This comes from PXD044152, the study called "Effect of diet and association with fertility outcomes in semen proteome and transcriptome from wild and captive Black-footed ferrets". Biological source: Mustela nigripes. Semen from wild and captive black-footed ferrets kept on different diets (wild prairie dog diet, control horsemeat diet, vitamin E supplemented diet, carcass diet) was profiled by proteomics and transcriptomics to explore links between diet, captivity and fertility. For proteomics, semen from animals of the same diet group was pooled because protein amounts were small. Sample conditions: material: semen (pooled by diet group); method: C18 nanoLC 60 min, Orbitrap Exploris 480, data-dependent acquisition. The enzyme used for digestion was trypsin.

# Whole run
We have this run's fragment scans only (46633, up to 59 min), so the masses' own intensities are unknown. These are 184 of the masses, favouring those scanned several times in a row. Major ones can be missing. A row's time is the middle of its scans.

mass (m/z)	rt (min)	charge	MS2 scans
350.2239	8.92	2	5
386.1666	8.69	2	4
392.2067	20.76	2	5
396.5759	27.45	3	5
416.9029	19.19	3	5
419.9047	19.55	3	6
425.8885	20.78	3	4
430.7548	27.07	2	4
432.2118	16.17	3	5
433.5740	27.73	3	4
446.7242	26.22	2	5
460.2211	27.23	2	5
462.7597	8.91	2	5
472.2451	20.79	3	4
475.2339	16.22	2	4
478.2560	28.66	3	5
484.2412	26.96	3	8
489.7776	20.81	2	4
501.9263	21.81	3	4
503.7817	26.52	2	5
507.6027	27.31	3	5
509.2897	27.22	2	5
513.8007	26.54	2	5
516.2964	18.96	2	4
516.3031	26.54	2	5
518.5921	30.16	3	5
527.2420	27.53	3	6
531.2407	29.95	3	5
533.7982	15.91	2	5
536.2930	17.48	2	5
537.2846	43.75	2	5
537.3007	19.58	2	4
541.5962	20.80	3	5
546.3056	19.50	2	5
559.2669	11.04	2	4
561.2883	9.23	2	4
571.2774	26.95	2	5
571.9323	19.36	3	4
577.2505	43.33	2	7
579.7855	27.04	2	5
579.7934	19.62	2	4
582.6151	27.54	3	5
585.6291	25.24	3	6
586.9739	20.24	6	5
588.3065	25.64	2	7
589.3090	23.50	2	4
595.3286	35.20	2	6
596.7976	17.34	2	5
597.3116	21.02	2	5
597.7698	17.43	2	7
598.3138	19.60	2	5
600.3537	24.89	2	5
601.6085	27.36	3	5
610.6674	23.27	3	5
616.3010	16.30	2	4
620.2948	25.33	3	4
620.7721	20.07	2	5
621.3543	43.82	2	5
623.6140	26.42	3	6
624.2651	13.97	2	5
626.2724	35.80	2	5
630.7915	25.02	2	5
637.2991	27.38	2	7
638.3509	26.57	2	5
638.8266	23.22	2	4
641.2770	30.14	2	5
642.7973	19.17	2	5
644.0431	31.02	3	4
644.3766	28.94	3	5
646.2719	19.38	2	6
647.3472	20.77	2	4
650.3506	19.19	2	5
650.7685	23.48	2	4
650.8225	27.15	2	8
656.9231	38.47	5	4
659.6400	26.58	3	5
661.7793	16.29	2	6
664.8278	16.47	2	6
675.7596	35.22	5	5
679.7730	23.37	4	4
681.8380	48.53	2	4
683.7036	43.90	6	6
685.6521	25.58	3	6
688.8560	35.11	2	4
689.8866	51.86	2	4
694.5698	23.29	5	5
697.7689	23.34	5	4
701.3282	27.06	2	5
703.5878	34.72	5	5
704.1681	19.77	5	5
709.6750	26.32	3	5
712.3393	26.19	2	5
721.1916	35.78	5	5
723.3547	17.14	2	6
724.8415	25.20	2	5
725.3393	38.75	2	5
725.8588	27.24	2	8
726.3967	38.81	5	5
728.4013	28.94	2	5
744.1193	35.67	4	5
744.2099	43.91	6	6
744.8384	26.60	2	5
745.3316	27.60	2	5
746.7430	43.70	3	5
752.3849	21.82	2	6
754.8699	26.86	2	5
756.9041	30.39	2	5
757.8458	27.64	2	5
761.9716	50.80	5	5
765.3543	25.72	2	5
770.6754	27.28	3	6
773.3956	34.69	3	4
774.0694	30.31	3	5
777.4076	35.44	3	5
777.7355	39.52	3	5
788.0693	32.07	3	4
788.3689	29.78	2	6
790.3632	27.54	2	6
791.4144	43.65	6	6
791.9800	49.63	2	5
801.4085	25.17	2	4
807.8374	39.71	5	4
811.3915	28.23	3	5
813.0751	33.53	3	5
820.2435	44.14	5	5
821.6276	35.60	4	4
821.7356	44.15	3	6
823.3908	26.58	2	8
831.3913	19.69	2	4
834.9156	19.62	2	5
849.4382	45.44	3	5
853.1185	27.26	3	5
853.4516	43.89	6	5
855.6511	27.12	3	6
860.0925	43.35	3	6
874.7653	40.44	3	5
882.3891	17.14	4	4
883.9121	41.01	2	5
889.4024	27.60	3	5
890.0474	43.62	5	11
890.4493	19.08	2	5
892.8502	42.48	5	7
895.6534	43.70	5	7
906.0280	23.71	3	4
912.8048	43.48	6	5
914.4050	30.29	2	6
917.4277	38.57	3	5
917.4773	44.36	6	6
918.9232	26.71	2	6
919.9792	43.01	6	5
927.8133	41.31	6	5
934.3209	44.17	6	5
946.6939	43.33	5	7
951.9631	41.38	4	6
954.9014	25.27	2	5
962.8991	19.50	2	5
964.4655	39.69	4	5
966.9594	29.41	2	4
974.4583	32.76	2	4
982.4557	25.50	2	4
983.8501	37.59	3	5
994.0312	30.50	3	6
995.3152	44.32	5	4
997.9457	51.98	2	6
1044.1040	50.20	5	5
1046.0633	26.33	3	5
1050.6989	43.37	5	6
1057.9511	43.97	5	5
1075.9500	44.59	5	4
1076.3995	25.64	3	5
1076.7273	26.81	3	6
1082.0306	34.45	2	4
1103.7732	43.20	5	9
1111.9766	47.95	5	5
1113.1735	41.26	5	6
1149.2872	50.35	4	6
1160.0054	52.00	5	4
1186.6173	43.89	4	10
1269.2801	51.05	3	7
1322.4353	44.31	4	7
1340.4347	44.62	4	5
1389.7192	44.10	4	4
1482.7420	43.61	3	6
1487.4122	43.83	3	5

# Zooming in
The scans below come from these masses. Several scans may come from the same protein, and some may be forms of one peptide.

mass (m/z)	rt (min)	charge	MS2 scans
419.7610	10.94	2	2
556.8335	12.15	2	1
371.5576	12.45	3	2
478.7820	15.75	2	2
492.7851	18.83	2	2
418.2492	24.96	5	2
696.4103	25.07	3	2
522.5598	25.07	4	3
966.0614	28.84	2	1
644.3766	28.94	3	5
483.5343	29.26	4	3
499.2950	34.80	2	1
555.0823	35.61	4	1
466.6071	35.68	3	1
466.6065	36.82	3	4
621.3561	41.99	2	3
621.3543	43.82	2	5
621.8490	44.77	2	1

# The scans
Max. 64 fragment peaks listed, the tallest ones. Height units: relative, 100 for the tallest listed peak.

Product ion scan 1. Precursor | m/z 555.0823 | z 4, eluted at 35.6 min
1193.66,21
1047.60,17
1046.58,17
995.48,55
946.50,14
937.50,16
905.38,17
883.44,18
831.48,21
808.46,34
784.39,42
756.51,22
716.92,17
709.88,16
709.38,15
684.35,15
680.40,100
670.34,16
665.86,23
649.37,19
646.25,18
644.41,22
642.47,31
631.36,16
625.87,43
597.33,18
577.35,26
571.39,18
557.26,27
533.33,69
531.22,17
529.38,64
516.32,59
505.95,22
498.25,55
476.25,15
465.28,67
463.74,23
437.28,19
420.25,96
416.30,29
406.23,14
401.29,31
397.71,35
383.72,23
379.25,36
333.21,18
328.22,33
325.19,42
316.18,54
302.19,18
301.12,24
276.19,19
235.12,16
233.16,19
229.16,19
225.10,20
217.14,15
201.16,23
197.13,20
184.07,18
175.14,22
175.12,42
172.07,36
Assigned peaks:
m/z 175.12: y(1) +R
m/z 416.30: y(3) +IK
m/z 529.38: y(4) +L
m/z 642.47: y(5) +I
m/z 756.51: y(6) +N
m/z 577.35: y(9)^2 +PNW
m/z 625.87: y(10)^2 +P
m/z 1047.60: b(9)-NH3
Assignment: QLLLHSKFPPNWNILIKR - 0.90
Source protein: Mucin-7 (MUC7, A0A8U0V1Y4, Mustela putorius)
Further peaks fit a co-eluting peptide: FPSHFSSDLKDLLR (3+, m/z 554.63): y(3) 401.29, y(4) 516.32, y(5) 644.41, b(8) 905.38, y(10) 1193.66

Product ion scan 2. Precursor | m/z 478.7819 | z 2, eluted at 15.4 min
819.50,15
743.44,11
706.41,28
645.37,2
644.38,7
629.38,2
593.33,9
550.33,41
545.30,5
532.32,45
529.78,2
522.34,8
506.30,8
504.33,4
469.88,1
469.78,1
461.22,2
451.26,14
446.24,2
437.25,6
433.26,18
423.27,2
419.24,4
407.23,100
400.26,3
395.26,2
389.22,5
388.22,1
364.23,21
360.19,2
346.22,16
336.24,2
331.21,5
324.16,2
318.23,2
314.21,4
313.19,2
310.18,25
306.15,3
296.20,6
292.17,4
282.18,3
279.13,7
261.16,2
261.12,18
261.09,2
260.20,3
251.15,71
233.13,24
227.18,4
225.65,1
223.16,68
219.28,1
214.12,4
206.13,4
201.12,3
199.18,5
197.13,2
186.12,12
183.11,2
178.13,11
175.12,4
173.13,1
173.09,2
Assigned peaks:
m/z 310.18: y(2) +YK
m/z 407.23: y(3) +P
m/z 506.30: y(4) +V
m/z 593.33: y(5) +S
m/z 706.41: y(6) +I
m/z 819.50: y(7) +L
m/z 251.15: b(2) +HL
m/z 364.23: b(3) +I
m/z 451.26: b(4) +S
m/z 550.33: b(5) +V
m/z 292.17: y(2)-H2O
m/z 389.22: y(3)-H2O
m/z 346.22: b(3)-H2O
m/z 433.26: b(4)-H2O
m/z 532.32: b(5)-H2O
m/z 629.38: b(6)-H2O
m/z 223.16: a(2)
m/z 336.24: a(3)
m/z 423.27: a(4)
m/z 522.34: a(5)
m/z 469.78: p-H2O^2
m/z 173.13: int(IS-CO)
m/z 183.11: int(IS-H2O)
m/z 197.13: int(VP)
m/z 199.18: int(LI-CO)
m/z 201.12: int(IS)
m/z 227.18: int(LI)
m/z 233.13: int(PY-CO)
m/z 261.12: int(PY)
m/z 296.20: int(LIS-H2O)
m/z 314.21: int(LIS)
m/z 360.19: int(VPY)
Assignment: HLISVPYK - 0.99
Source protein: Mucin-7 (MUC7, A0A8U0V1Y4, Mustela putorius)

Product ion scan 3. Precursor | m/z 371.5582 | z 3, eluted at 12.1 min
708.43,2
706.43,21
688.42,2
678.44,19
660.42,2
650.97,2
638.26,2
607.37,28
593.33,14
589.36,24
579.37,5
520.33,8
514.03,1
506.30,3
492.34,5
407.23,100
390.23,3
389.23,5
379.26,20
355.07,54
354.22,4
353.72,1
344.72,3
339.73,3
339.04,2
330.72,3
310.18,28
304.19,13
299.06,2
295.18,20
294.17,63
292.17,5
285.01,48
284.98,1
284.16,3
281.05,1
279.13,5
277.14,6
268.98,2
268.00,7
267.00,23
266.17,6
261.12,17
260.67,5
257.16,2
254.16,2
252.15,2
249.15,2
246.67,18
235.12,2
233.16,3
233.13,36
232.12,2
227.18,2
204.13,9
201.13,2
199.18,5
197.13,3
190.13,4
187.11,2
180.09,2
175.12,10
Against scan 2, the neutral mass is about 156.10 Da heavier. The peaks in common include scan 2's y(2), y(3), y(4) and y(5). Shifted by that mass: scan 2's b(3) to 520.33 (b(4) here), b(4) to 607.37 (b(5) here), b(5) to 706.43 (b(6) here).
Assigned peaks:
m/z 310.18: y(2) +YK
m/z 407.23: y(3) +P
m/z 506.30: y(4) +V
m/z 593.33: y(5) +S
m/z 294.17: b(2) +RH
m/z 204.13: b(3)^2 +L
m/z 520.33: b(4) +I
m/z 260.67: b(4)^2
m/z 607.37: b(5) +S
m/z 304.19: b(5)^2
m/z 706.43: b(6) +V
m/z 353.72: b(6)^2
m/z 292.17: y(2)-H2O
m/z 277.14: b(2)-NH3
m/z 390.23: b(3)-NH3
m/z 589.36: b(5)-H2O
m/z 295.18: b(5)-H2O^2
m/z 688.42: b(6)-H2O
m/z 344.72: b(6)-H2O^2
m/z 266.17: a(2)
m/z 379.26: a(3)
m/z 492.34: a(4)
m/z 579.37: a(5)
m/z 678.44: a(6)
m/z 187.11: int(SV)
m/z 197.13: int(VP)
m/z 199.18: int(LI-CO)
m/z 201.13: int(IS)
m/z 227.18: int(LI)
m/z 233.13: int(PY-CO)
m/z 261.12: int(PY)
Assignment: RHLISVPYK - 0.99
Source protein: Mucin-7 (MUC7, A0A8U0V1Y4, Mustela putorius)

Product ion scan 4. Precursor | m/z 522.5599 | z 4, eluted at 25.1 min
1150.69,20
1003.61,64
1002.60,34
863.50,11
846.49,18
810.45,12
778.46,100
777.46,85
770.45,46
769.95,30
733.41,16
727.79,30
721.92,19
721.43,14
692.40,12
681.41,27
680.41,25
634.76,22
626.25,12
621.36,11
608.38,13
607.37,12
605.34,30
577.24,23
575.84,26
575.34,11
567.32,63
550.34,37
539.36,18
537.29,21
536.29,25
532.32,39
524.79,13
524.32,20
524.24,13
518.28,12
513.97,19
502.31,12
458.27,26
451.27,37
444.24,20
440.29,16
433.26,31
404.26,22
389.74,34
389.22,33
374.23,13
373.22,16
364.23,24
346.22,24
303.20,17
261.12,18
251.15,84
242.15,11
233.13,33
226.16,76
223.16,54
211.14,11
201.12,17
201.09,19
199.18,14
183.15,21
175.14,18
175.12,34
Against scan 2, the neutral mass is about 1130.66 Da heavier. Recurring here: scan 2's b(2), b(3), b(4) and b(5).
Assigned peaks:
m/z 175.12: y(1) +R
m/z 404.26: y(3) +TK
m/z 567.32: y(4) +Y
m/z 680.41: y(5) +L
m/z 777.46: y(6) +P
m/z 1002.60: y(8) +PK
m/z 575.34: y(9)^2 +F
m/z 251.15: b(2) +HL
m/z 364.23: b(3) +I
m/z 451.27: b(4) +S
m/z 550.34: b(5) +V
m/z 810.45: b(7) +PY
m/z 346.22: b(3)-H2O
m/z 433.26: b(4)-H2O
m/z 532.32: b(5)-H2O
m/z 223.16: a(2)
m/z 373.22: int(KFP)
Assignment: HLISVPYKFPKPLYTKR - 0.99
Source protein: Mucin-7 (MUC7, A0A8U0V1Y4, Mustela putorius)

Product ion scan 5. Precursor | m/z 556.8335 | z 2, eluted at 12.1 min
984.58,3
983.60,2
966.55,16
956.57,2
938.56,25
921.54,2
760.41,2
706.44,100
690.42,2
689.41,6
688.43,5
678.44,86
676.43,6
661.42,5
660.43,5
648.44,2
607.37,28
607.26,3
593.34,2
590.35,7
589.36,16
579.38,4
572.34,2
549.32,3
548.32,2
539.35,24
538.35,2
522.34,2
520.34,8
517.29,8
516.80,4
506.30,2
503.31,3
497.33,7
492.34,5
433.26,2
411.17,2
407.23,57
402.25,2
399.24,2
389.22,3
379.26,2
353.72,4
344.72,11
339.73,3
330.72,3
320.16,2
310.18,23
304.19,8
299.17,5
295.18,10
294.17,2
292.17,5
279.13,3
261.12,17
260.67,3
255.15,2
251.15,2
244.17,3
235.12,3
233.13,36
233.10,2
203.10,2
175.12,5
Same neutral mass as scan 3, at another charge and at about the same time. Shared peaks include scan 3's b(5), b(5)^2, b(6), b(6)^2, y(2), y(3), y(4) and y(5).
Assigned peaks:
m/z 310.18: y(2) +YK
m/z 407.23: y(3) +P
m/z 506.30: y(4) +V
m/z 593.34: y(5) +S
m/z 956.57: y(8) +HLI
m/z 294.17: b(2) +RH
m/z 520.34: b(4) +LI
m/z 260.67: b(4)^2
m/z 607.37: b(5) +S
m/z 304.19: b(5)^2
m/z 706.44: b(6) +V
m/z 353.72: b(6)^2
m/z 402.25: b(7)^2 +P
m/z 966.55: b(8) +Y
m/z 292.17: y(2)-H2O
m/z 389.22: y(3)-H2O
m/z 503.31: b(4)-NH3
m/z 589.36: b(5)-H2O
m/z 295.18: b(5)-H2O^2
m/z 688.43: b(6)-H2O
m/z 689.41: b(6)-NH3
m/z 344.72: b(6)-H2O^2
m/z 379.26: a(3)
m/z 492.34: a(4)
m/z 579.38: a(5)
m/z 678.44: a(6)
m/z 938.56: a(8)
m/z 548.32: p-NH3^2
m/z 233.13: int(PY-CO)
m/z 251.15: int(HL)
m/z 261.12: int(PY)
Assignment: RHLISVPYK - 0.99
Source protein: Mucin-7 (MUC7, A0A8U0V1Y4, Mustela putorius)

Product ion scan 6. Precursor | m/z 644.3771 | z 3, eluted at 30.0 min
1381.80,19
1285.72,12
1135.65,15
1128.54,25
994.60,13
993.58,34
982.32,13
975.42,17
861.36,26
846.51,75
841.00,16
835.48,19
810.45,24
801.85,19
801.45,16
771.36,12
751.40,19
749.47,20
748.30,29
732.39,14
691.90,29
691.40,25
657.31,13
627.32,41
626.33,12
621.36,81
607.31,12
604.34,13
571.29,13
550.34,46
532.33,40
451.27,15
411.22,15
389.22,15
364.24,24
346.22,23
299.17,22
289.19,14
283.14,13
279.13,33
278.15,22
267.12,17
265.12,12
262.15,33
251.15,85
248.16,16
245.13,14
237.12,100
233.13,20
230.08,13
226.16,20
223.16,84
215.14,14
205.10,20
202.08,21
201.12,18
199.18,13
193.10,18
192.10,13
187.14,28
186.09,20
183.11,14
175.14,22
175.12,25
Against scan 4, the neutral mass is about 156.10 Da lighter. The peaks in common include scan 4's b(2), b(3), b(4), b(5) and b(7). Moved by the same mass: that scan's y(3) to 248.16 (y(2) here), y(4) to 411.22 (y(3) here), y(6) to 621.36 (y(5) here), y(8) to 846.51 (y(7) here).
Assigned peaks:
m/z 248.16: y(2) +TK
m/z 411.22: y(3) +Y
m/z 621.36: y(5) +PL
m/z 846.51: y(7) +PK
m/z 993.58: y(8) +F
m/z 1381.80: y(11) +PYK
m/z 691.40: y(11)^2
m/z 841.00: y(14)^2 +ISV
m/z 251.15: b(2) +HL
m/z 364.24: b(3) +I
m/z 451.27: b(4) +S
m/z 550.34: b(5) +V
m/z 810.45: b(7) +PY
m/z 604.34: y(5)-NH3
m/z 346.22: b(3)-H2O
m/z 532.33: b(5)-H2O
m/z 223.16: a(2)
m/z 183.11: int(IS-H2O)
m/z 201.12: int(IS)
m/z 226.16: int(PK)
m/z 237.12: int(YT-CO)
m/z 245.13: int(FP)
m/z 265.12: int(YT)
m/z 389.22: int(PYK)
m/z 691.90: y(11)^2 13C
Assignment: HLISVPYKFPKPLYTK - 0.99
Source protein: Mucin-7 (MUC7, A0A8U0V1Y4, Mustela putorius)

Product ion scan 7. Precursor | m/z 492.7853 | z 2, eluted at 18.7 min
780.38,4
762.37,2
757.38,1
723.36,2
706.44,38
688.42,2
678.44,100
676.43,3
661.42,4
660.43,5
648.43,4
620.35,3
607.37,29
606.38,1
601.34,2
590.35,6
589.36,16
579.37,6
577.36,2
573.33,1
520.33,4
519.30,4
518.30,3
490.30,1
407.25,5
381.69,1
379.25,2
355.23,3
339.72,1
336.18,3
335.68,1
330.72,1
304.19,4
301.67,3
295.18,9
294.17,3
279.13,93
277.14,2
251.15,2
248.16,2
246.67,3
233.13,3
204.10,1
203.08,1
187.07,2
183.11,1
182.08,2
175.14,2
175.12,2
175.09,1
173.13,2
Compared with scan 5, the neutral mass is about 128.10 Da lighter. Recurring here: that scan's b(2), b(4), b(5), b(5)^2 and b(6). Moved by the same mass: scan 5's y(2) to 182.08 (y(1) here), y(3) to 279.13 (y(2) here).
Assigned peaks:
m/z 182.08: y(1) +Y
m/z 279.13: y(2) +P
m/z 294.17: b(2) +RH
m/z 407.25: b(3) +L
m/z 520.33: b(4) +I
m/z 607.37: b(5) +S
m/z 304.19: b(5)^2
m/z 706.44: b(6) +V
m/z 277.14: b(2)-NH3
m/z 589.36: b(5)-H2O
m/z 295.18: b(5)-H2O^2
m/z 688.42: b(6)-H2O
m/z 379.25: a(3)
m/z 579.37: a(5)
m/z 678.44: a(6)
m/z 251.15: int(HL)
Assignment: RHLISVPY - 0.99
Source protein: Mucin-7 (MUC7, A0A8U0V1Y4, Mustela putorius)

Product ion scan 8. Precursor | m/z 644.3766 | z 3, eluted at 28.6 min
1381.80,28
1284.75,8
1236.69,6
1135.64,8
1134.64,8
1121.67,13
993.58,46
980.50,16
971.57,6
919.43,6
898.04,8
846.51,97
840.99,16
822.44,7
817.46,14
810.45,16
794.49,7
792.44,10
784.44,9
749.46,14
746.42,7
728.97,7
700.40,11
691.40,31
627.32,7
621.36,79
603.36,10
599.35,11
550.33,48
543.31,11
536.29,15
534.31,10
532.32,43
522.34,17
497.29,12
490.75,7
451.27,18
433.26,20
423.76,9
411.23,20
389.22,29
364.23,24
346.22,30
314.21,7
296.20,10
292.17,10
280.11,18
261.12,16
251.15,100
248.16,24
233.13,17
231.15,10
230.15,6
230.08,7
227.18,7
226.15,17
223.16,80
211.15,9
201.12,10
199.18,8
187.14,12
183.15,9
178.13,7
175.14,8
The same precursor as scan 6. Recurring here: scan 6's y(2), y(3), y(5), y(7), y(8), y(11), y(11)^2 and y(14)^2.
Assigned peaks:
m/z 248.16: y(2) +TK
m/z 411.23: y(3) +Y
m/z 621.36: y(5) +PL
m/z 749.46: y(6) +K
m/z 846.51: y(7) +P
m/z 423.76: y(7)^2
m/z 993.58: y(8) +F
m/z 497.29: y(8)^2
m/z 1121.67: y(9) +K
m/z 1284.75: y(10) +Y
m/z 1381.80: y(11) +P
m/z 691.40: y(11)^2
m/z 840.99: y(14)^2 +ISV
m/z 251.15: b(2) +HL
m/z 364.23: b(3) +I
m/z 451.27: b(4) +S
m/z 550.33: b(5) +V
m/z 810.45: b(7) +PY
m/z 543.31: b(9)^2 +KF
m/z 230.15: y(2)-H2O
m/z 603.36: y(5)-H2O
m/z 346.22: b(3)-H2O
m/z 433.26: b(4)-H2O
m/z 532.32: b(5)-H2O
m/z 792.44: b(7)-H2O
m/z 534.31: b(9)-H2O^2
m/z 223.16: a(2)
m/z 522.34: a(5)
m/z 183.15: int(PL-CO)
m/z 199.18: int(LI-CO)
m/z 201.12: int(IS)
m/z 211.15: int(PL)
m/z 226.15: int(PK)
m/z 227.18: int(LI)
m/z 233.13: int(PY-CO)
m/z 261.12: int(PY)
m/z 292.17: int(YK)
m/z 296.20: int(LIS-H2O)
m/z 314.21: int(LIS)
m/z 389.22: int(PYK)
m/z 536.29: int(PYKF)
m/z 700.40: int(PKPLYT)
Assignment: HLISVPYKFPKPLYTK - 0.99
Source protein: Mucin-7 (MUC7, A0A8U0V1Y4, Mustela putorius)

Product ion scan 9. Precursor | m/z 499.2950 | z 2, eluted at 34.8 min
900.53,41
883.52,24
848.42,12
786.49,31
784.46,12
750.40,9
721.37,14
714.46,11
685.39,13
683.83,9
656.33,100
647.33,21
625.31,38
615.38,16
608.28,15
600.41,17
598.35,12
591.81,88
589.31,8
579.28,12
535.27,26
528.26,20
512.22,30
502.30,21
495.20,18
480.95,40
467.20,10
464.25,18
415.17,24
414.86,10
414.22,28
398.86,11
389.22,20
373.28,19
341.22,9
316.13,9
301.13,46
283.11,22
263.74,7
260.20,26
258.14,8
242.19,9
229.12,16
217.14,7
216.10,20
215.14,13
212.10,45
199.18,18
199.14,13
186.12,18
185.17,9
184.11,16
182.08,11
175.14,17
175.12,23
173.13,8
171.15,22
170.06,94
Assigned peaks:
m/z 260.20: y(2) +IK
m/z 373.28: y(3) +L
m/z 600.41: y(5) +NI
m/z 786.49: y(6) +W
m/z 900.53: y(7) +N
m/z 212.10: b(2) +PN
m/z 512.22: b(4) +WN
m/z 625.31: b(5) +I
m/z 242.19: y(2)-H2O
m/z 495.20: b(4)-NH3
m/z 608.28: b(5)-NH3
m/z 721.37: b(6)-NH3
m/z 184.11: a(2)
m/z 341.22: int(NIL)
m/z 414.22: int(WNI)
m/z 415.17: int(NWN)
Assignment: PNWNILIK - 0.99
Source protein: Mucin-7 (MUC7, A0A8U0V1Y4, Mustela putorius)

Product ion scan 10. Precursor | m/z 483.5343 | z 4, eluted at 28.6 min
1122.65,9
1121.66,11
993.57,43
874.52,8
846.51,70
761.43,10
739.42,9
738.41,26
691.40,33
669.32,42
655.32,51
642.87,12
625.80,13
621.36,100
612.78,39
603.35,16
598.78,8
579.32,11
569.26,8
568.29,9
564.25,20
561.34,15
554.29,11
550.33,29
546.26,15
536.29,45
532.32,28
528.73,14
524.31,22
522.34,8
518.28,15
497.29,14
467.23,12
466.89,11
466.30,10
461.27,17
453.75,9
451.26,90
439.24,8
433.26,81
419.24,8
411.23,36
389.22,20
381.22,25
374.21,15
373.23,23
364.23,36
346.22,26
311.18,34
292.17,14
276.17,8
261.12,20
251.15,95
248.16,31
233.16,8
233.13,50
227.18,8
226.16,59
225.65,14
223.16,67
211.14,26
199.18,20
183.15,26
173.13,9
Same neutral mass as scan 8, in a different charge state and at about the same time. Shared peaks include that scan's y(2), y(3), y(5), y(7), y(8), y(8)^2, y(9) and y(11)^2.
Assigned peaks:
m/z 248.16: y(2) +TK
m/z 411.23: y(3) +Y
m/z 524.31: y(4) +L
m/z 621.36: y(5) +P
m/z 311.18: y(5)^2
m/z 846.51: y(7) +PK
m/z 993.57: y(8) +F
m/z 497.29: y(8)^2
m/z 1121.66: y(9) +K
m/z 561.34: y(9)^2
m/z 642.87: y(10)^2 +Y
m/z 691.40: y(11)^2 +P
m/z 461.27: y(11)^3
m/z 251.15: b(2) +HL
m/z 364.23: b(3) +I
m/z 451.26: b(4) +S
m/z 550.33: b(5) +V
m/z 603.35: y(5)-H2O
m/z 346.22: b(3)-H2O
m/z 433.26: b(4)-H2O
m/z 532.32: b(5)-H2O
m/z 223.16: a(2)
m/z 522.34: a(5)
m/z 183.15: int(PL-CO)
m/z 211.14: int(PL)
m/z 226.16: int(PK)
m/z 233.13: int(PY-CO)
m/z 261.12: int(PY)
m/z 276.17: int(KF)
m/z 292.17: int(YK)
m/z 373.23: int(KFP)
m/z 389.22: int(PYK)
m/z 439.24: int(YKF)
m/z 536.29: int(PYKF)
m/z 761.43: int(PYKFPK)
Assignment: HLISVPYKFPKPLYTK - 0.99
Source protein: Mucin-7 (MUC7, A0A8U0V1Y4, Mustela putorius)

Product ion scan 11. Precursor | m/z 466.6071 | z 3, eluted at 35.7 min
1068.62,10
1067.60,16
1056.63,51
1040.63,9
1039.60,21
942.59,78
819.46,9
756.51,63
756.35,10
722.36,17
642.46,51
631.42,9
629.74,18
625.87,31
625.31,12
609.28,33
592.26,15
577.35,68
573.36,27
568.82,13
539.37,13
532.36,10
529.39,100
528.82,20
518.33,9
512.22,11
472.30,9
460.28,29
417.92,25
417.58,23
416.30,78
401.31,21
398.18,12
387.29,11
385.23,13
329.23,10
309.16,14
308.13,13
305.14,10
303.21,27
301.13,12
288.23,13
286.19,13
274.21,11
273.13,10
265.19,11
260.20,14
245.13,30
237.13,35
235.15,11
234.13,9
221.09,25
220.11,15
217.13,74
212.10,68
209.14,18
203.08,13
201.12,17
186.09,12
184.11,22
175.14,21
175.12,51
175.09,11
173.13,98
Against scan 1, this peptide measures about 819.50 Da lighter. Shared peaks include scan 1's y(1), y(3), y(4), y(5), y(6), y(9)^2 and y(10)^2.
Assigned peaks:
m/z 175.12: y(1) +R
m/z 303.21: y(2) +K
m/z 416.30: y(3) +I
m/z 529.39: y(4) +L
m/z 265.19: y(4)^2
m/z 642.46: y(5) +I
m/z 756.51: y(6) +N
m/z 942.59: y(7) +W
m/z 1056.63: y(8) +N
m/z 528.82: y(8)^2
m/z 577.35: y(9)^2 +P
m/z 385.23: y(9)^3
m/z 625.87: y(10)^2 +P
m/z 417.58: y(10)^3
m/z 245.13: b(2) +FP
m/z 756.35: b(6)
m/z 286.19: y(2)-NH3
m/z 1039.60: y(8)-NH3
m/z 568.82: y(9)-NH3^2
m/z 217.13: a(2)
m/z 184.11: int(PN-CO)
m/z 212.10: int(PN)
m/z 309.16: int(PPN)
m/z 398.18: int(PNW)
m/z 512.22: int(PNWN)
m/z 609.28: int(PPNWN)
m/z 625.31: int(PNWNI)
m/z 722.36: int(PPNWNI)
m/z 417.92: y(10)^3 13C
Assignment: FPPNWNILIKR - 0.99
Source protein: Mucin-7 (MUC7, A0A8U0V1Y4, Mustela putorius)

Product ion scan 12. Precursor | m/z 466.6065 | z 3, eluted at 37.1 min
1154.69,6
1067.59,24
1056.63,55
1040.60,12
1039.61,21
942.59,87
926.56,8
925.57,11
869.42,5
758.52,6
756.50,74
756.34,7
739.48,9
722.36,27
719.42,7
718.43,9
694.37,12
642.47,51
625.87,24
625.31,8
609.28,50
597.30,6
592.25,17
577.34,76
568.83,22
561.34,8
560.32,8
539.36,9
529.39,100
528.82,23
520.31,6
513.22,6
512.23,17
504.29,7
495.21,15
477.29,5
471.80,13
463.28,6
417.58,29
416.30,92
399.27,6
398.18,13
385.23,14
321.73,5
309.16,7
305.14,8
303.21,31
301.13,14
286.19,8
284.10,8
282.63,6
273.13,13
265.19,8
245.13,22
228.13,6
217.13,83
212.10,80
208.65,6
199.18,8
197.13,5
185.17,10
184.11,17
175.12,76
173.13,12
Same precursor as scan 11. The peaks in common include that scan's y(6), y(7), y(8), y(8)^2, y(9)^2, y(9)^3, y(10)^2 and y(10)^3.
Assigned peaks:
m/z 175.12: y(1) +R
m/z 303.21: y(2) +K
m/z 416.30: y(3) +I
m/z 208.65: y(3)^2
m/z 529.39: y(4) +L
m/z 265.19: y(4)^2
m/z 642.47: y(5) +I
m/z 321.73: y(5)^2
m/z 756.50: y(6) +N
m/z 942.59: y(7) +W
m/z 471.80: y(7)^2
m/z 1056.63: y(8) +N
m/z 528.82: y(8)^2
m/z 577.34: y(9)^2 +P
m/z 385.23: y(9)^3
m/z 625.87: y(10)^2 +P
m/z 417.58: y(10)^3
m/z 245.13: b(2) +FP
m/z 756.34: b(6)
m/z 286.19: y(2)-NH3
m/z 399.27: y(3)-NH3
m/z 739.48: y(6)-NH3
m/z 925.57: y(7)-NH3
m/z 463.28: y(7)-NH3^2
m/z 1039.61: y(8)-NH3
m/z 568.83: y(9)-NH3^2
m/z 217.13: a(2)
m/z 184.11: int(PN-CO)
m/z 212.10: int(PN)
m/z 228.13: int(NI)
m/z 273.13: int(NW-CO)
m/z 301.13: int(NW)
m/z 309.16: int(PPN)
m/z 398.18: int(PNW)
m/z 512.23: int(PNWN)
m/z 609.28: int(PPNWN)
m/z 625.31: int(PNWNI)
m/z 722.36: int(PPNWNI)
Assignment: FPPNWNILIKR - 0.99
Source protein: Mucin-7 (MUC7, A0A8U0V1Y4, Mustela putorius)

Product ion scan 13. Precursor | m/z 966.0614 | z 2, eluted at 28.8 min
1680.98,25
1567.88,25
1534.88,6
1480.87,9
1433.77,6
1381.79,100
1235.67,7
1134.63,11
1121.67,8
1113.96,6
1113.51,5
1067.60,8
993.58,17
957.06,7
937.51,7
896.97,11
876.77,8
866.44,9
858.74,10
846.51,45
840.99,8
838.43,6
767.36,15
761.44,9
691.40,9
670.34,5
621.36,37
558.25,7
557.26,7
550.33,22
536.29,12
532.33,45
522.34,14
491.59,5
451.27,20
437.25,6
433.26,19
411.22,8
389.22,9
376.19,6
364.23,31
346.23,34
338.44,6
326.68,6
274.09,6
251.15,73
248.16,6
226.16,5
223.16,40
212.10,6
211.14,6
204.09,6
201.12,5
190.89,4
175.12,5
The same neutral mass as scan 10, at another charge and at about the same time. Recurring here: scan 10's b(5), y(2), y(3), y(5), y(7), y(8), y(9) and y(11)^2.
Assigned peaks:
m/z 248.16: y(2) +TK
m/z 411.22: y(3) +Y
m/z 621.36: y(5) +PL
m/z 846.51: y(7) +PK
m/z 993.58: y(8) +F
m/z 1121.67: y(9) +K
m/z 1381.79: y(11) +PY
m/z 691.40: y(11)^2
m/z 1480.87: y(12) +V
m/z 1567.88: y(13) +S
m/z 1680.98: y(14) +I
m/z 840.99: y(14)^2
m/z 251.15: b(2) +HL
m/z 364.23: b(3) +I
m/z 451.27: b(4) +S
m/z 550.33: b(5) +V
m/z 346.23: b(3)-H2O
m/z 433.26: b(4)-H2O
m/z 532.33: b(5)-H2O
m/z 1067.60: b(9)-H2O
m/z 223.16: a(2)
m/z 522.34: a(5)
m/z 957.06: p-H2O^2
m/z 201.12: int(IS)
m/z 211.14: int(PL)
m/z 226.16: int(PK)
m/z 389.22: int(PYK)
m/z 536.29: int(PYKF)
m/z 761.44: int(PYKFPK)
Assignment: HLISVPYKFPKPLYTK - 0.99
Source protein: Mucin-7 (MUC7, A0A8U0V1Y4, Mustela putorius)

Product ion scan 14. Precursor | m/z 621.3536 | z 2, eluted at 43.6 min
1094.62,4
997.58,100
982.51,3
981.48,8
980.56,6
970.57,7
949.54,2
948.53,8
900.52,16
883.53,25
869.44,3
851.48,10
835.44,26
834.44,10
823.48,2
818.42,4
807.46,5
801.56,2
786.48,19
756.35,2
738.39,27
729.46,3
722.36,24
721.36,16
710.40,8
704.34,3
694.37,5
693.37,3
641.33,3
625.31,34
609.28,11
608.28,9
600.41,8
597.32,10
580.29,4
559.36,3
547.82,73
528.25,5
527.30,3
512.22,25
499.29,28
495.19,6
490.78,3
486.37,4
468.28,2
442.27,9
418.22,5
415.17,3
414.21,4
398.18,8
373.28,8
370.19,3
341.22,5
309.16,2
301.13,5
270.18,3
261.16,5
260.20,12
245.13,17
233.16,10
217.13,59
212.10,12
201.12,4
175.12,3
Against scan 12, this peptide measures about 156.11 Da lighter. Shared peaks include that scan's b(2) and b(6). Shifted by that mass: scan 12's y(3) to 260.20 (y(2) here), y(4) to 373.28 (y(3) here), y(5) to 486.37 (y(4) here), y(6) to 600.41 (y(5) here), y(7) to 786.48 (y(6) here).
Assigned peaks:
m/z 260.20: y(2) +IK
m/z 373.28: y(3) +L
m/z 486.37: y(4) +I
m/z 600.41: y(5) +N
m/z 786.48: y(6) +W
m/z 900.52: y(7) +N
m/z 997.58: y(8) +P
m/z 499.29: y(8)^2
m/z 1094.62: y(9) +P
m/z 547.82: y(9)^2
m/z 245.13: b(2) +FP
m/z 756.35: b(6)
m/z 869.44: b(7) +I
m/z 982.51: b(8) +L
m/z 980.56: y(8)-NH3
m/z 490.78: y(8)-NH3^2
m/z 217.13: a(2)
m/z 212.10: int(PN)
m/z 301.13: int(NW)
m/z 309.16: int(PPN)
m/z 341.22: int(NIL)
m/z 398.18: int(PNW)
m/z 414.21: int(WNI)
m/z 415.17: int(NWN)
m/z 512.22: int(PNWN)
m/z 527.30: int(WNIL)
m/z 528.25: int(NWNI)
m/z 609.28: int(PPNWN)
m/z 625.31: int(PNWNI)
m/z 722.36: int(PPNWNI)
m/z 738.39: int(PNWNIL)
Assignment: FPPNWNILIK - 0.99
Source protein: Mucin-7 (MUC7, A0A8U0V1Y4, Mustela putorius)

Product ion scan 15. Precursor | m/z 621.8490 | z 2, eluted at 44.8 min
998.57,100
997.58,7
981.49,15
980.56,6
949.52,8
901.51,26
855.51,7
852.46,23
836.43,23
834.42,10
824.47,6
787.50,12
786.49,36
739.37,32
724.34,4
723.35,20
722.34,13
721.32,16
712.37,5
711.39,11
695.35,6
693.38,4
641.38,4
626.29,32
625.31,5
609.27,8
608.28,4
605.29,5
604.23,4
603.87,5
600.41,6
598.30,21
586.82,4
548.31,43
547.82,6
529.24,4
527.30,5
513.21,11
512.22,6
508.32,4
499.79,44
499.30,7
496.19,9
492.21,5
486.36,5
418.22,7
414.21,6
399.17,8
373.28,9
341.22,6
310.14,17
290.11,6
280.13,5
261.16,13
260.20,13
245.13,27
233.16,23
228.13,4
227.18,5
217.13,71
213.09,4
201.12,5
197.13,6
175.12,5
Relative to scan 14, this peptide measures about 0.99 Da heavier. Recurring here: scan 14's b(2), y(2), y(3), y(4), y(5) and y(6). Shifted by that mass, divided by the ion's charge: that scan's y(7) to 901.51, y(8) to 998.57, y(8)^2 to 499.79, y(9)^2 to 548.31.
Assigned peaks:
m/z 260.20: y(2) +IK
m/z 373.28: y(3) +L
m/z 486.36: y(4) +I
m/z 600.41: y(5) +N
m/z 786.49: y(6) +W
m/z 901.51: y(7) +N[+0.9840]
m/z 998.57: y(8) +P
m/z 499.79: y(8)^2
m/z 548.31: y(9)^2 +P
m/z 245.13: b(2) +FP
m/z 217.13: a(2)
m/z 213.09: int(PN[+0.9840])
m/z 227.18: int(IL)
m/z 228.13: int(NI)
m/z 310.14: int(PPN[+0.9840])
m/z 341.22: int(NIL)
m/z 399.17: int(PN[+0.9840]W)
m/z 414.21: int(WNI)
m/z 513.21: int(PN[+0.9840]WN)
m/z 527.30: int(WNIL)
m/z 529.24: int(N[+0.9840]WNI)
m/z 626.29: int(PN[+0.9840]WNI)
m/z 723.35: int(PPN[+0.9840]WNI)
m/z 739.37: int(PN[+0.9840]WNIL)
Assignment: FPPN[+0.9840]WNILIK - 0.99
Source protein: Mucin-7 (MUC7, A0A8U0V1Y4, Mustela putorius)

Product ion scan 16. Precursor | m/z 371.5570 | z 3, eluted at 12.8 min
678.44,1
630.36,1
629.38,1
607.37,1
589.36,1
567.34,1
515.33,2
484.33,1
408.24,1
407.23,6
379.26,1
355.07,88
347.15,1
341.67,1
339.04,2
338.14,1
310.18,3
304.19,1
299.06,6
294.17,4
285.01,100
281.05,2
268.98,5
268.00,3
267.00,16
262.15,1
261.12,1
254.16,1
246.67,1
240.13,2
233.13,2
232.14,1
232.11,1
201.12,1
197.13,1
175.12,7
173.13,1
The same neutral mass as scan 5, in a different charge state. The peaks in common include scan 5's b(2), b(5), b(5)^2, y(2) and y(3).
Assigned peaks:
m/z 310.18: y(2) +YK
m/z 407.23: y(3) +P
m/z 294.17: b(2) +RH
m/z 607.37: b(5) +LIS
m/z 304.19: b(5)^2
m/z 589.36: b(5)-H2O
m/z 379.26: a(3)
Assignment: RHLISVPYK - 0.90
Source protein: Mucin-7 (MUC7, A0A8U0V1Y4, Mustela putorius)

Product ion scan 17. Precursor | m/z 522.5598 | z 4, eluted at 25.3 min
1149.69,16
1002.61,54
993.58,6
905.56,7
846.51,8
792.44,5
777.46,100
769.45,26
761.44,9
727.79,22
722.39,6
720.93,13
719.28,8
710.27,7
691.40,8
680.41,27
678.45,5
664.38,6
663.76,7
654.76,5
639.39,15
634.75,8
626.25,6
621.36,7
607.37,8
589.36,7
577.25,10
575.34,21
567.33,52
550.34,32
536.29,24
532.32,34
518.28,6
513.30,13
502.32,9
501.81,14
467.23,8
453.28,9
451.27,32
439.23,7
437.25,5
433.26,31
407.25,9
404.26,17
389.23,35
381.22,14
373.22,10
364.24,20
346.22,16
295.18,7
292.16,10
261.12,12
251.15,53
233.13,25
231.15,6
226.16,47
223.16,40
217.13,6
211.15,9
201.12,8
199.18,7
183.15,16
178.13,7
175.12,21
Same precursor as scan 4 and at about the same time. The peaks in common include scan 4's b(5), y(1), y(3), y(4), y(5), y(6), y(8) and y(9)^2.
Assigned peaks:
m/z 175.12: y(1) +R
m/z 404.26: y(3) +TK
m/z 567.33: y(4) +Y
m/z 680.41: y(5) +L
m/z 777.46: y(6) +P
m/z 389.23: y(6)^2
m/z 905.56: y(7) +K
m/z 453.28: y(7)^2
m/z 1002.61: y(8) +P
m/z 501.81: y(8)^2
m/z 1149.69: y(9) +F
m/z 575.34: y(9)^2
m/z 639.39: y(10)^2 +K
m/z 720.93: y(11)^2 +Y
m/z 769.45: y(12)^2 +P
m/z 513.30: y(12)^3
m/z 251.15: b(2) +HL
m/z 364.24: b(3) +I
m/z 451.27: b(4) +S
m/z 550.34: b(5) +V
m/z 346.22: b(3)-H2O
m/z 433.26: b(4)-H2O
m/z 217.13: b(4)-H2O^2
m/z 532.32: b(5)-H2O
m/z 792.44: b(7)-H2O
m/z 223.16: a(2)
m/z 183.15: int(PL-CO)
m/z 201.12: int(IS)
m/z 211.15: int(PL)
m/z 226.16: int(PK)
m/z 233.13: int(PY-CO)
m/z 261.12: int(PY)
m/z 292.16: int(YK)
m/z 373.22: int(KFP)
m/z 439.23: int(YKF)
m/z 536.29: int(PYKF)
m/z 761.44: int(PYKFPK)
Assignment: HLISVPYKFPKPLYTKR - 0.99
Source protein: Mucin-7 (MUC7, A0A8U0V1Y4, Mustela putorius)

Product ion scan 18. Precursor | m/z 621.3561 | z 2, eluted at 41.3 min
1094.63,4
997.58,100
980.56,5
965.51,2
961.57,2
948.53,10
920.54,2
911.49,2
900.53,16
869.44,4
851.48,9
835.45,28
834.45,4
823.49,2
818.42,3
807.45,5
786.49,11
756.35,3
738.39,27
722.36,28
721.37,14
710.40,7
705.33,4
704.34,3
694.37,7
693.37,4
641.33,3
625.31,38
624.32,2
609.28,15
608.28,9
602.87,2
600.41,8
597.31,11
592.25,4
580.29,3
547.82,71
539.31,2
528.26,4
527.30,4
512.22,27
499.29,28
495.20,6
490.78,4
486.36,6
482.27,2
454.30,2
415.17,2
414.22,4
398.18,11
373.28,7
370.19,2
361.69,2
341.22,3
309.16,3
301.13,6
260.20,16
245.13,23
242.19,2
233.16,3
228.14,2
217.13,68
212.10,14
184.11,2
The same precursor as scan 14, but 2 min earlier. Shared peaks include that scan's y(4), y(5), y(6), y(7), y(8), y(8)^2, y(9) and y(9)^2.
Assigned peaks:
m/z 260.20: y(2) +IK
m/z 373.28: y(3) +L
m/z 486.36: y(4) +I
m/z 600.41: y(5) +N
m/z 786.49: y(6) +W
m/z 900.53: y(7) +N
m/z 997.58: y(8) +P
m/z 499.29: y(8)^2
m/z 1094.63: y(9) +P
m/z 547.82: y(9)^2
m/z 245.13: b(2) +FP
m/z 756.35: b(6)
m/z 242.19: y(2)-H2O
m/z 980.56: y(8)-NH3
m/z 490.78: y(8)-NH3^2
m/z 539.31: y(9)-NH3^2
m/z 217.13: a(2)
m/z 184.11: int(PN-CO)
m/z 212.10: int(PN)
m/z 228.14: int(NI)
m/z 301.13: int(NW)
m/z 309.16: int(PPN)
m/z 341.22: int(NIL)
m/z 398.18: int(PNW)
m/z 414.22: int(WNI)
m/z 454.30: int(NILI)
m/z 512.22: int(PNWN)
m/z 527.30: int(WNIL)
m/z 528.26: int(NWNI)
m/z 609.28: int(PPNWN)
m/z 625.31: int(PNWNI)
m/z 722.36: int(PPNWNI)
m/z 738.39: int(PNWNIL)
Assignment: FPPNWNILIK - 0.99
Source protein: Mucin-7 (MUC7, A0A8U0V1Y4, Mustela putorius)

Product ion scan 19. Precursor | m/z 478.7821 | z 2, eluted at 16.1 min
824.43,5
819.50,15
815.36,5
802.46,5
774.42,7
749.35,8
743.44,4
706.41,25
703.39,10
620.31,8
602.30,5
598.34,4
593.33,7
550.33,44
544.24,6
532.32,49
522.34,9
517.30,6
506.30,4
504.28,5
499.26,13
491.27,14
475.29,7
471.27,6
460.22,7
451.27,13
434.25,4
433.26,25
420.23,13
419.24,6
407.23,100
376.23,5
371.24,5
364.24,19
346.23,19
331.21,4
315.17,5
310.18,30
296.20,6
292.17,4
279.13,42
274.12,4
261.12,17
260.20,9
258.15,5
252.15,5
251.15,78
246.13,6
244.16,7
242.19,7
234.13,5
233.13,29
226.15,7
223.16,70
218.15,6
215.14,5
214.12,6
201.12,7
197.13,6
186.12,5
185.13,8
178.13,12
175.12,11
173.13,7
The same precursor as scan 2. Recurring here: scan 2's b(4), b(5), y(2), y(3), y(4), y(5), y(6) and y(7).
Assigned peaks:
m/z 310.18: y(2) +YK
m/z 407.23: y(3) +P
m/z 506.30: y(4) +V
m/z 593.33: y(5) +S
m/z 706.41: y(6) +I
m/z 819.50: y(7) +L
m/z 251.15: b(2) +HL
m/z 364.24: b(3) +I
m/z 451.27: b(4) +S
m/z 550.33: b(5) +V
m/z 346.23: b(3)-H2O
m/z 433.26: b(4)-H2O
m/z 532.32: b(5)-H2O
m/z 223.16: a(2)
m/z 522.34: a(5)
m/z 173.13: int(IS-CO)
m/z 197.13: int(VP)
m/z 201.12: int(IS)
m/z 233.13: int(PY-CO)
m/z 261.12: int(PY)
Assignment: HLISVPYK - 0.99
Source protein: Mucin-7 (MUC7, A0A8U0V1Y4, Mustela putorius)

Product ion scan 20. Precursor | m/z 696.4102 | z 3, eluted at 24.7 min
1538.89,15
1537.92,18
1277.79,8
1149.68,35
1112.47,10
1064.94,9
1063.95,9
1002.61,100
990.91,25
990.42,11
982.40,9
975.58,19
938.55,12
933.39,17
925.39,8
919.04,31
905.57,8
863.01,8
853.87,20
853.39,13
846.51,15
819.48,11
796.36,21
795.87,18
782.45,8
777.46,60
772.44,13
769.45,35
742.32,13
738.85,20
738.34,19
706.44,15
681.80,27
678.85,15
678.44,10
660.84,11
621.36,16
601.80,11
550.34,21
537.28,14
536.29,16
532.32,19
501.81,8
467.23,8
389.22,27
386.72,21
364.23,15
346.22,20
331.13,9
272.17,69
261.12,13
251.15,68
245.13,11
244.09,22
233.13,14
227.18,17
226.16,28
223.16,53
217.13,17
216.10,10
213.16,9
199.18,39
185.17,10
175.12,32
The same neutral mass as scan 17, at another charge. The peaks in common include scan 17's b(3), b(5), y(1), y(6), y(8), y(8)^2, y(9) and y(12)^2.
Assigned peaks:
m/z 175.12: y(1) +R
m/z 777.46: y(6)
m/z 1002.61: y(8) +PK
m/z 501.81: y(8)^2
m/z 1149.68: y(9) +F
m/z 769.45: y(12)^2 +PYK
m/z 919.04: y(15)^2 +ISV
m/z 975.58: y(16)^2 +L
m/z 251.15: b(2) +HL
m/z 364.23: b(3) +I
m/z 550.34: b(5) +SV
m/z 938.55: b(8) +PYK
m/z 346.22: b(3)-H2O
m/z 217.13: b(4)-H2O^2
m/z 532.32: b(5)-H2O
m/z 223.16: a(2)
m/z 199.18: int(LI-CO)
m/z 226.16: int(PK)
m/z 227.18: int(LI)
m/z 233.13: int(PY-CO)
m/z 245.13: int(FP)
m/z 261.12: int(PY)
m/z 389.22: int(PYK)
m/z 536.29: int(PYKF)
Assignment: HLISVPYKFPKPLYTKR - 0.99
Source protein: Mucin-7 (MUC7, A0A8U0V1Y4, Mustela putorius)

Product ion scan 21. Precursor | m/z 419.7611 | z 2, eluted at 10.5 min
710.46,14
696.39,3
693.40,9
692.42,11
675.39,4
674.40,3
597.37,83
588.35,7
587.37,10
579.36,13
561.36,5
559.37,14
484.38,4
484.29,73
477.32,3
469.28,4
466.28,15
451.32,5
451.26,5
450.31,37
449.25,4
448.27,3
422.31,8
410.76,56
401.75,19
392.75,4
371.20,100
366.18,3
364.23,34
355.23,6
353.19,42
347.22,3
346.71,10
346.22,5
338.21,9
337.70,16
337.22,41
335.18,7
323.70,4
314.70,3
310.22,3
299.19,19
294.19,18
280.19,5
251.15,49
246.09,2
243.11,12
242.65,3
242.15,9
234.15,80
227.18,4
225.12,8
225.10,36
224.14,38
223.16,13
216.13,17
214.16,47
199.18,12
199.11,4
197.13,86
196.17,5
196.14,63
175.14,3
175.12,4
Assigned peaks:
m/z 234.15: y(2) +SK
m/z 371.20: y(3) +H
m/z 484.29: y(4) +L
m/z 242.65: y(4)^2
m/z 597.37: y(5) +L
m/z 299.19: y(5)^2
m/z 710.46: y(6) +L
m/z 242.15: b(2) +QL
m/z 355.23: b(3) +L
m/z 346.71: b(6)^2 +LHS
m/z 216.13: y(2)-H2O
m/z 353.19: y(3)-H2O
m/z 466.28: y(4)-H2O
m/z 579.36: y(5)-H2O
m/z 347.22: y(6)-NH3^2
m/z 224.14: b(2)-H2O
m/z 225.12: b(2)-NH3
m/z 337.22: b(3)-H2O
m/z 338.21: b(3)-NH3
m/z 450.31: b(4)-H2O
m/z 587.37: b(5)-H2O
m/z 588.35: b(5)-NH3
m/z 294.19: b(5)-H2O^2
m/z 674.40: b(6)-H2O
m/z 337.70: b(6)-H2O^2
m/z 214.16: a(2)
m/z 410.76: p-H2O^2
m/z 199.18: int(LL-CO)
m/z 223.16: int(LH-CO)
m/z 225.10: int(HS)
m/z 227.18: int(LL)
m/z 251.15: int(LH)
m/z 364.23: int(LLH)
m/z 477.32: int(LLLH)
Assignment: QLLLHSK - 0.99
Source protein: Mucin-7 (MUC7, A0A8U0V1Y4, Mustela putorius)

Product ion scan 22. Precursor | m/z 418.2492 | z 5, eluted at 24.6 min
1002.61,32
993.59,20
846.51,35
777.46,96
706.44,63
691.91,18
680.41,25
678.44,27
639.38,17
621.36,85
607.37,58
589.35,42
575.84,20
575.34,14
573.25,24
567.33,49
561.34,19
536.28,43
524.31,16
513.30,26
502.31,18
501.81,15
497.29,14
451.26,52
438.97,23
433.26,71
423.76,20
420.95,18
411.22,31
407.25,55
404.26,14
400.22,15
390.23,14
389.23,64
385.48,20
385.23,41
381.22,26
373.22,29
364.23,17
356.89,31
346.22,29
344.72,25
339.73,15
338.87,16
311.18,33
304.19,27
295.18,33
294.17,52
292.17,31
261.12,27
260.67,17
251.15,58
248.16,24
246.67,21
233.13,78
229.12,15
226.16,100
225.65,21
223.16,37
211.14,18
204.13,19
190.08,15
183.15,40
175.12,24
Compared with scan 6, this peptide measures about 156.10 Da heavier. Recurring here: scan 6's y(2), y(3), y(5), y(7) and y(8). Moved by the same mass: that scan's b(2) to 407.25 (b(3) here), b(4) to 607.37 (b(5) here), b(5) to 706.44 (b(6) here).
Assigned peaks:
m/z 248.16: y(2) +TK
m/z 411.22: y(3) +Y
m/z 524.31: y(4) +L
m/z 621.36: y(5) +P
m/z 311.18: y(5)^2
m/z 846.51: y(7) +PK
m/z 423.76: y(7)^2
m/z 993.59: y(8) +F
m/z 497.29: y(8)^2
m/z 561.34: y(9)^2 +K
m/z 294.17: b(2) +RH
m/z 407.25: b(3) +L
m/z 204.13: b(3)^2
m/z 260.67: b(4)^2 +I
m/z 607.37: b(5) +S
m/z 304.19: b(5)^2
m/z 706.44: b(6) +V
m/z 390.23: b(3)-NH3
m/z 589.35: b(5)-H2O
m/z 295.18: b(5)-H2O^2
m/z 344.72: b(6)-H2O^2
m/z 678.44: a(6)
m/z 364.23: int(HLI)
m/z 373.22: int(KFP)
m/z 451.26: int(HLIS)
m/z 536.28: int(PYKF)
Assignment: RHLISVPYKFPKPLYTK - 0.98
Source protein: Mucin-7 (MUC7, A0A8U0V1Y4, Mustela putorius)

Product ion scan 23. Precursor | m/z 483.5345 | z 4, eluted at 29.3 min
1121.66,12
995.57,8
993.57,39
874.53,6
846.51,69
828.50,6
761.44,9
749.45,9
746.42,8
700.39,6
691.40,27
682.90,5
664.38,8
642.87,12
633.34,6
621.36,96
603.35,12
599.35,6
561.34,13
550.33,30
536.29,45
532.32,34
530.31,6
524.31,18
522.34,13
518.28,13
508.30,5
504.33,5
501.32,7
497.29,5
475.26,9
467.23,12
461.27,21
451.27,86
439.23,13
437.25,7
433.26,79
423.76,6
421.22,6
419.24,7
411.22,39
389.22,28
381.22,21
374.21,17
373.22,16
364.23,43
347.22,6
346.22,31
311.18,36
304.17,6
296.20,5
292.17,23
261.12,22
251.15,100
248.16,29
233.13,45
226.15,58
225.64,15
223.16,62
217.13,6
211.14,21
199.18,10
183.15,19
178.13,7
The same neutral mass as scan 6, in a different charge state. The peaks in common include scan 6's b(4), b(5), y(2), y(3), y(5), y(7), y(8) and y(11)^2.
Assigned peaks:
m/z 248.16: y(2) +TK
m/z 411.22: y(3) +Y
m/z 524.31: y(4) +L
m/z 621.36: y(5) +P
m/z 311.18: y(5)^2
m/z 749.45: y(6) +K
m/z 846.51: y(7) +P
m/z 423.76: y(7)^2
m/z 993.57: y(8) +F
m/z 497.29: y(8)^2
m/z 1121.66: y(9) +K
m/z 561.34: y(9)^2
m/z 642.87: y(10)^2 +Y
m/z 691.40: y(11)^2 +P
m/z 461.27: y(11)^3
m/z 251.15: b(2) +HL
m/z 364.23: b(3) +I
m/z 451.27: b(4) +S
m/z 550.33: b(5) +V
m/z 603.35: y(5)-H2O
m/z 828.50: y(7)-H2O
m/z 346.22: b(3)-H2O
m/z 433.26: b(4)-H2O
m/z 217.13: b(4)-H2O^2
m/z 532.32: b(5)-H2O
m/z 223.16: a(2)
m/z 522.34: a(5)
m/z 183.15: int(PL-CO)
m/z 211.14: int(PL)
m/z 226.15: int(PK)
m/z 233.13: int(PY-CO)
m/z 261.12: int(PY)
m/z 292.17: int(YK)
m/z 373.22: int(KFP)
m/z 374.21: int(PLY)
m/z 389.22: int(PYK)
m/z 439.23: int(YKF)
m/z 475.26: int(PLYT)
m/z 501.32: int(KFPK)
m/z 536.29: int(PYKF)
m/z 633.34: int(PYKFP)
m/z 761.44: int(PYKFPK)
Assignment: HLISVPYKFPKPLYTK - 0.99
Source protein: Mucin-7 (MUC7, A0A8U0V1Y4, Mustela putorius)

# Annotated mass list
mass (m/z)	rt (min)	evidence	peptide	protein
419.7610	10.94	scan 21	QLLLHSK	MUC7
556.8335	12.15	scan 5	RHLISVPYK	MUC7
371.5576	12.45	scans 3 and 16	RHLISVPYK	MUC7
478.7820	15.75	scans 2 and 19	HLISVPYK	MUC7
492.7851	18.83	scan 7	RHLISVPY	MUC7
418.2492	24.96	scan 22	RHLISVPYKFPKPLYTK	MUC7
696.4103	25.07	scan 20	HLISVPYKFPKPLYTKR	MUC7
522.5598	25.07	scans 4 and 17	HLISVPYKFPKPLYTKR	MUC7
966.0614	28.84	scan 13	HLISVPYKFPKPLYTK	MUC7
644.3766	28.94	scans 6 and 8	HLISVPYKFPKPLYTK	MUC7
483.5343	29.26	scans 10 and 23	HLISVPYKFPKPLYTK	MUC7
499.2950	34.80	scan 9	PNWNILIK	MUC7
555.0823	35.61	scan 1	QLLLHSKFPPNWNILIKR	MUC7
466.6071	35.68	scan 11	FPPNWNILIKR	MUC7
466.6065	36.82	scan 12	FPPNWNILIKR	MUC7
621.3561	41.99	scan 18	FPPNWNILIK	MUC7
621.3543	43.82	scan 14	FPPNWNILIK	MUC7
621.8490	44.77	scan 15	FPPN[+0.9840]WNILIK	MUC7

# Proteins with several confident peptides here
- Scans 1, 2, 3, 4, 5, 6, 7, 8, 9, 10, 11, 12, 13, 14, 15, 16, 17, 18, 19, 20, 21, 22 and 23: 11 peptides of Mucin-7 (MUC7, A0A8U0V1Y4, Mustela putorius). These scans cover residues 44-78 of its 346 residues.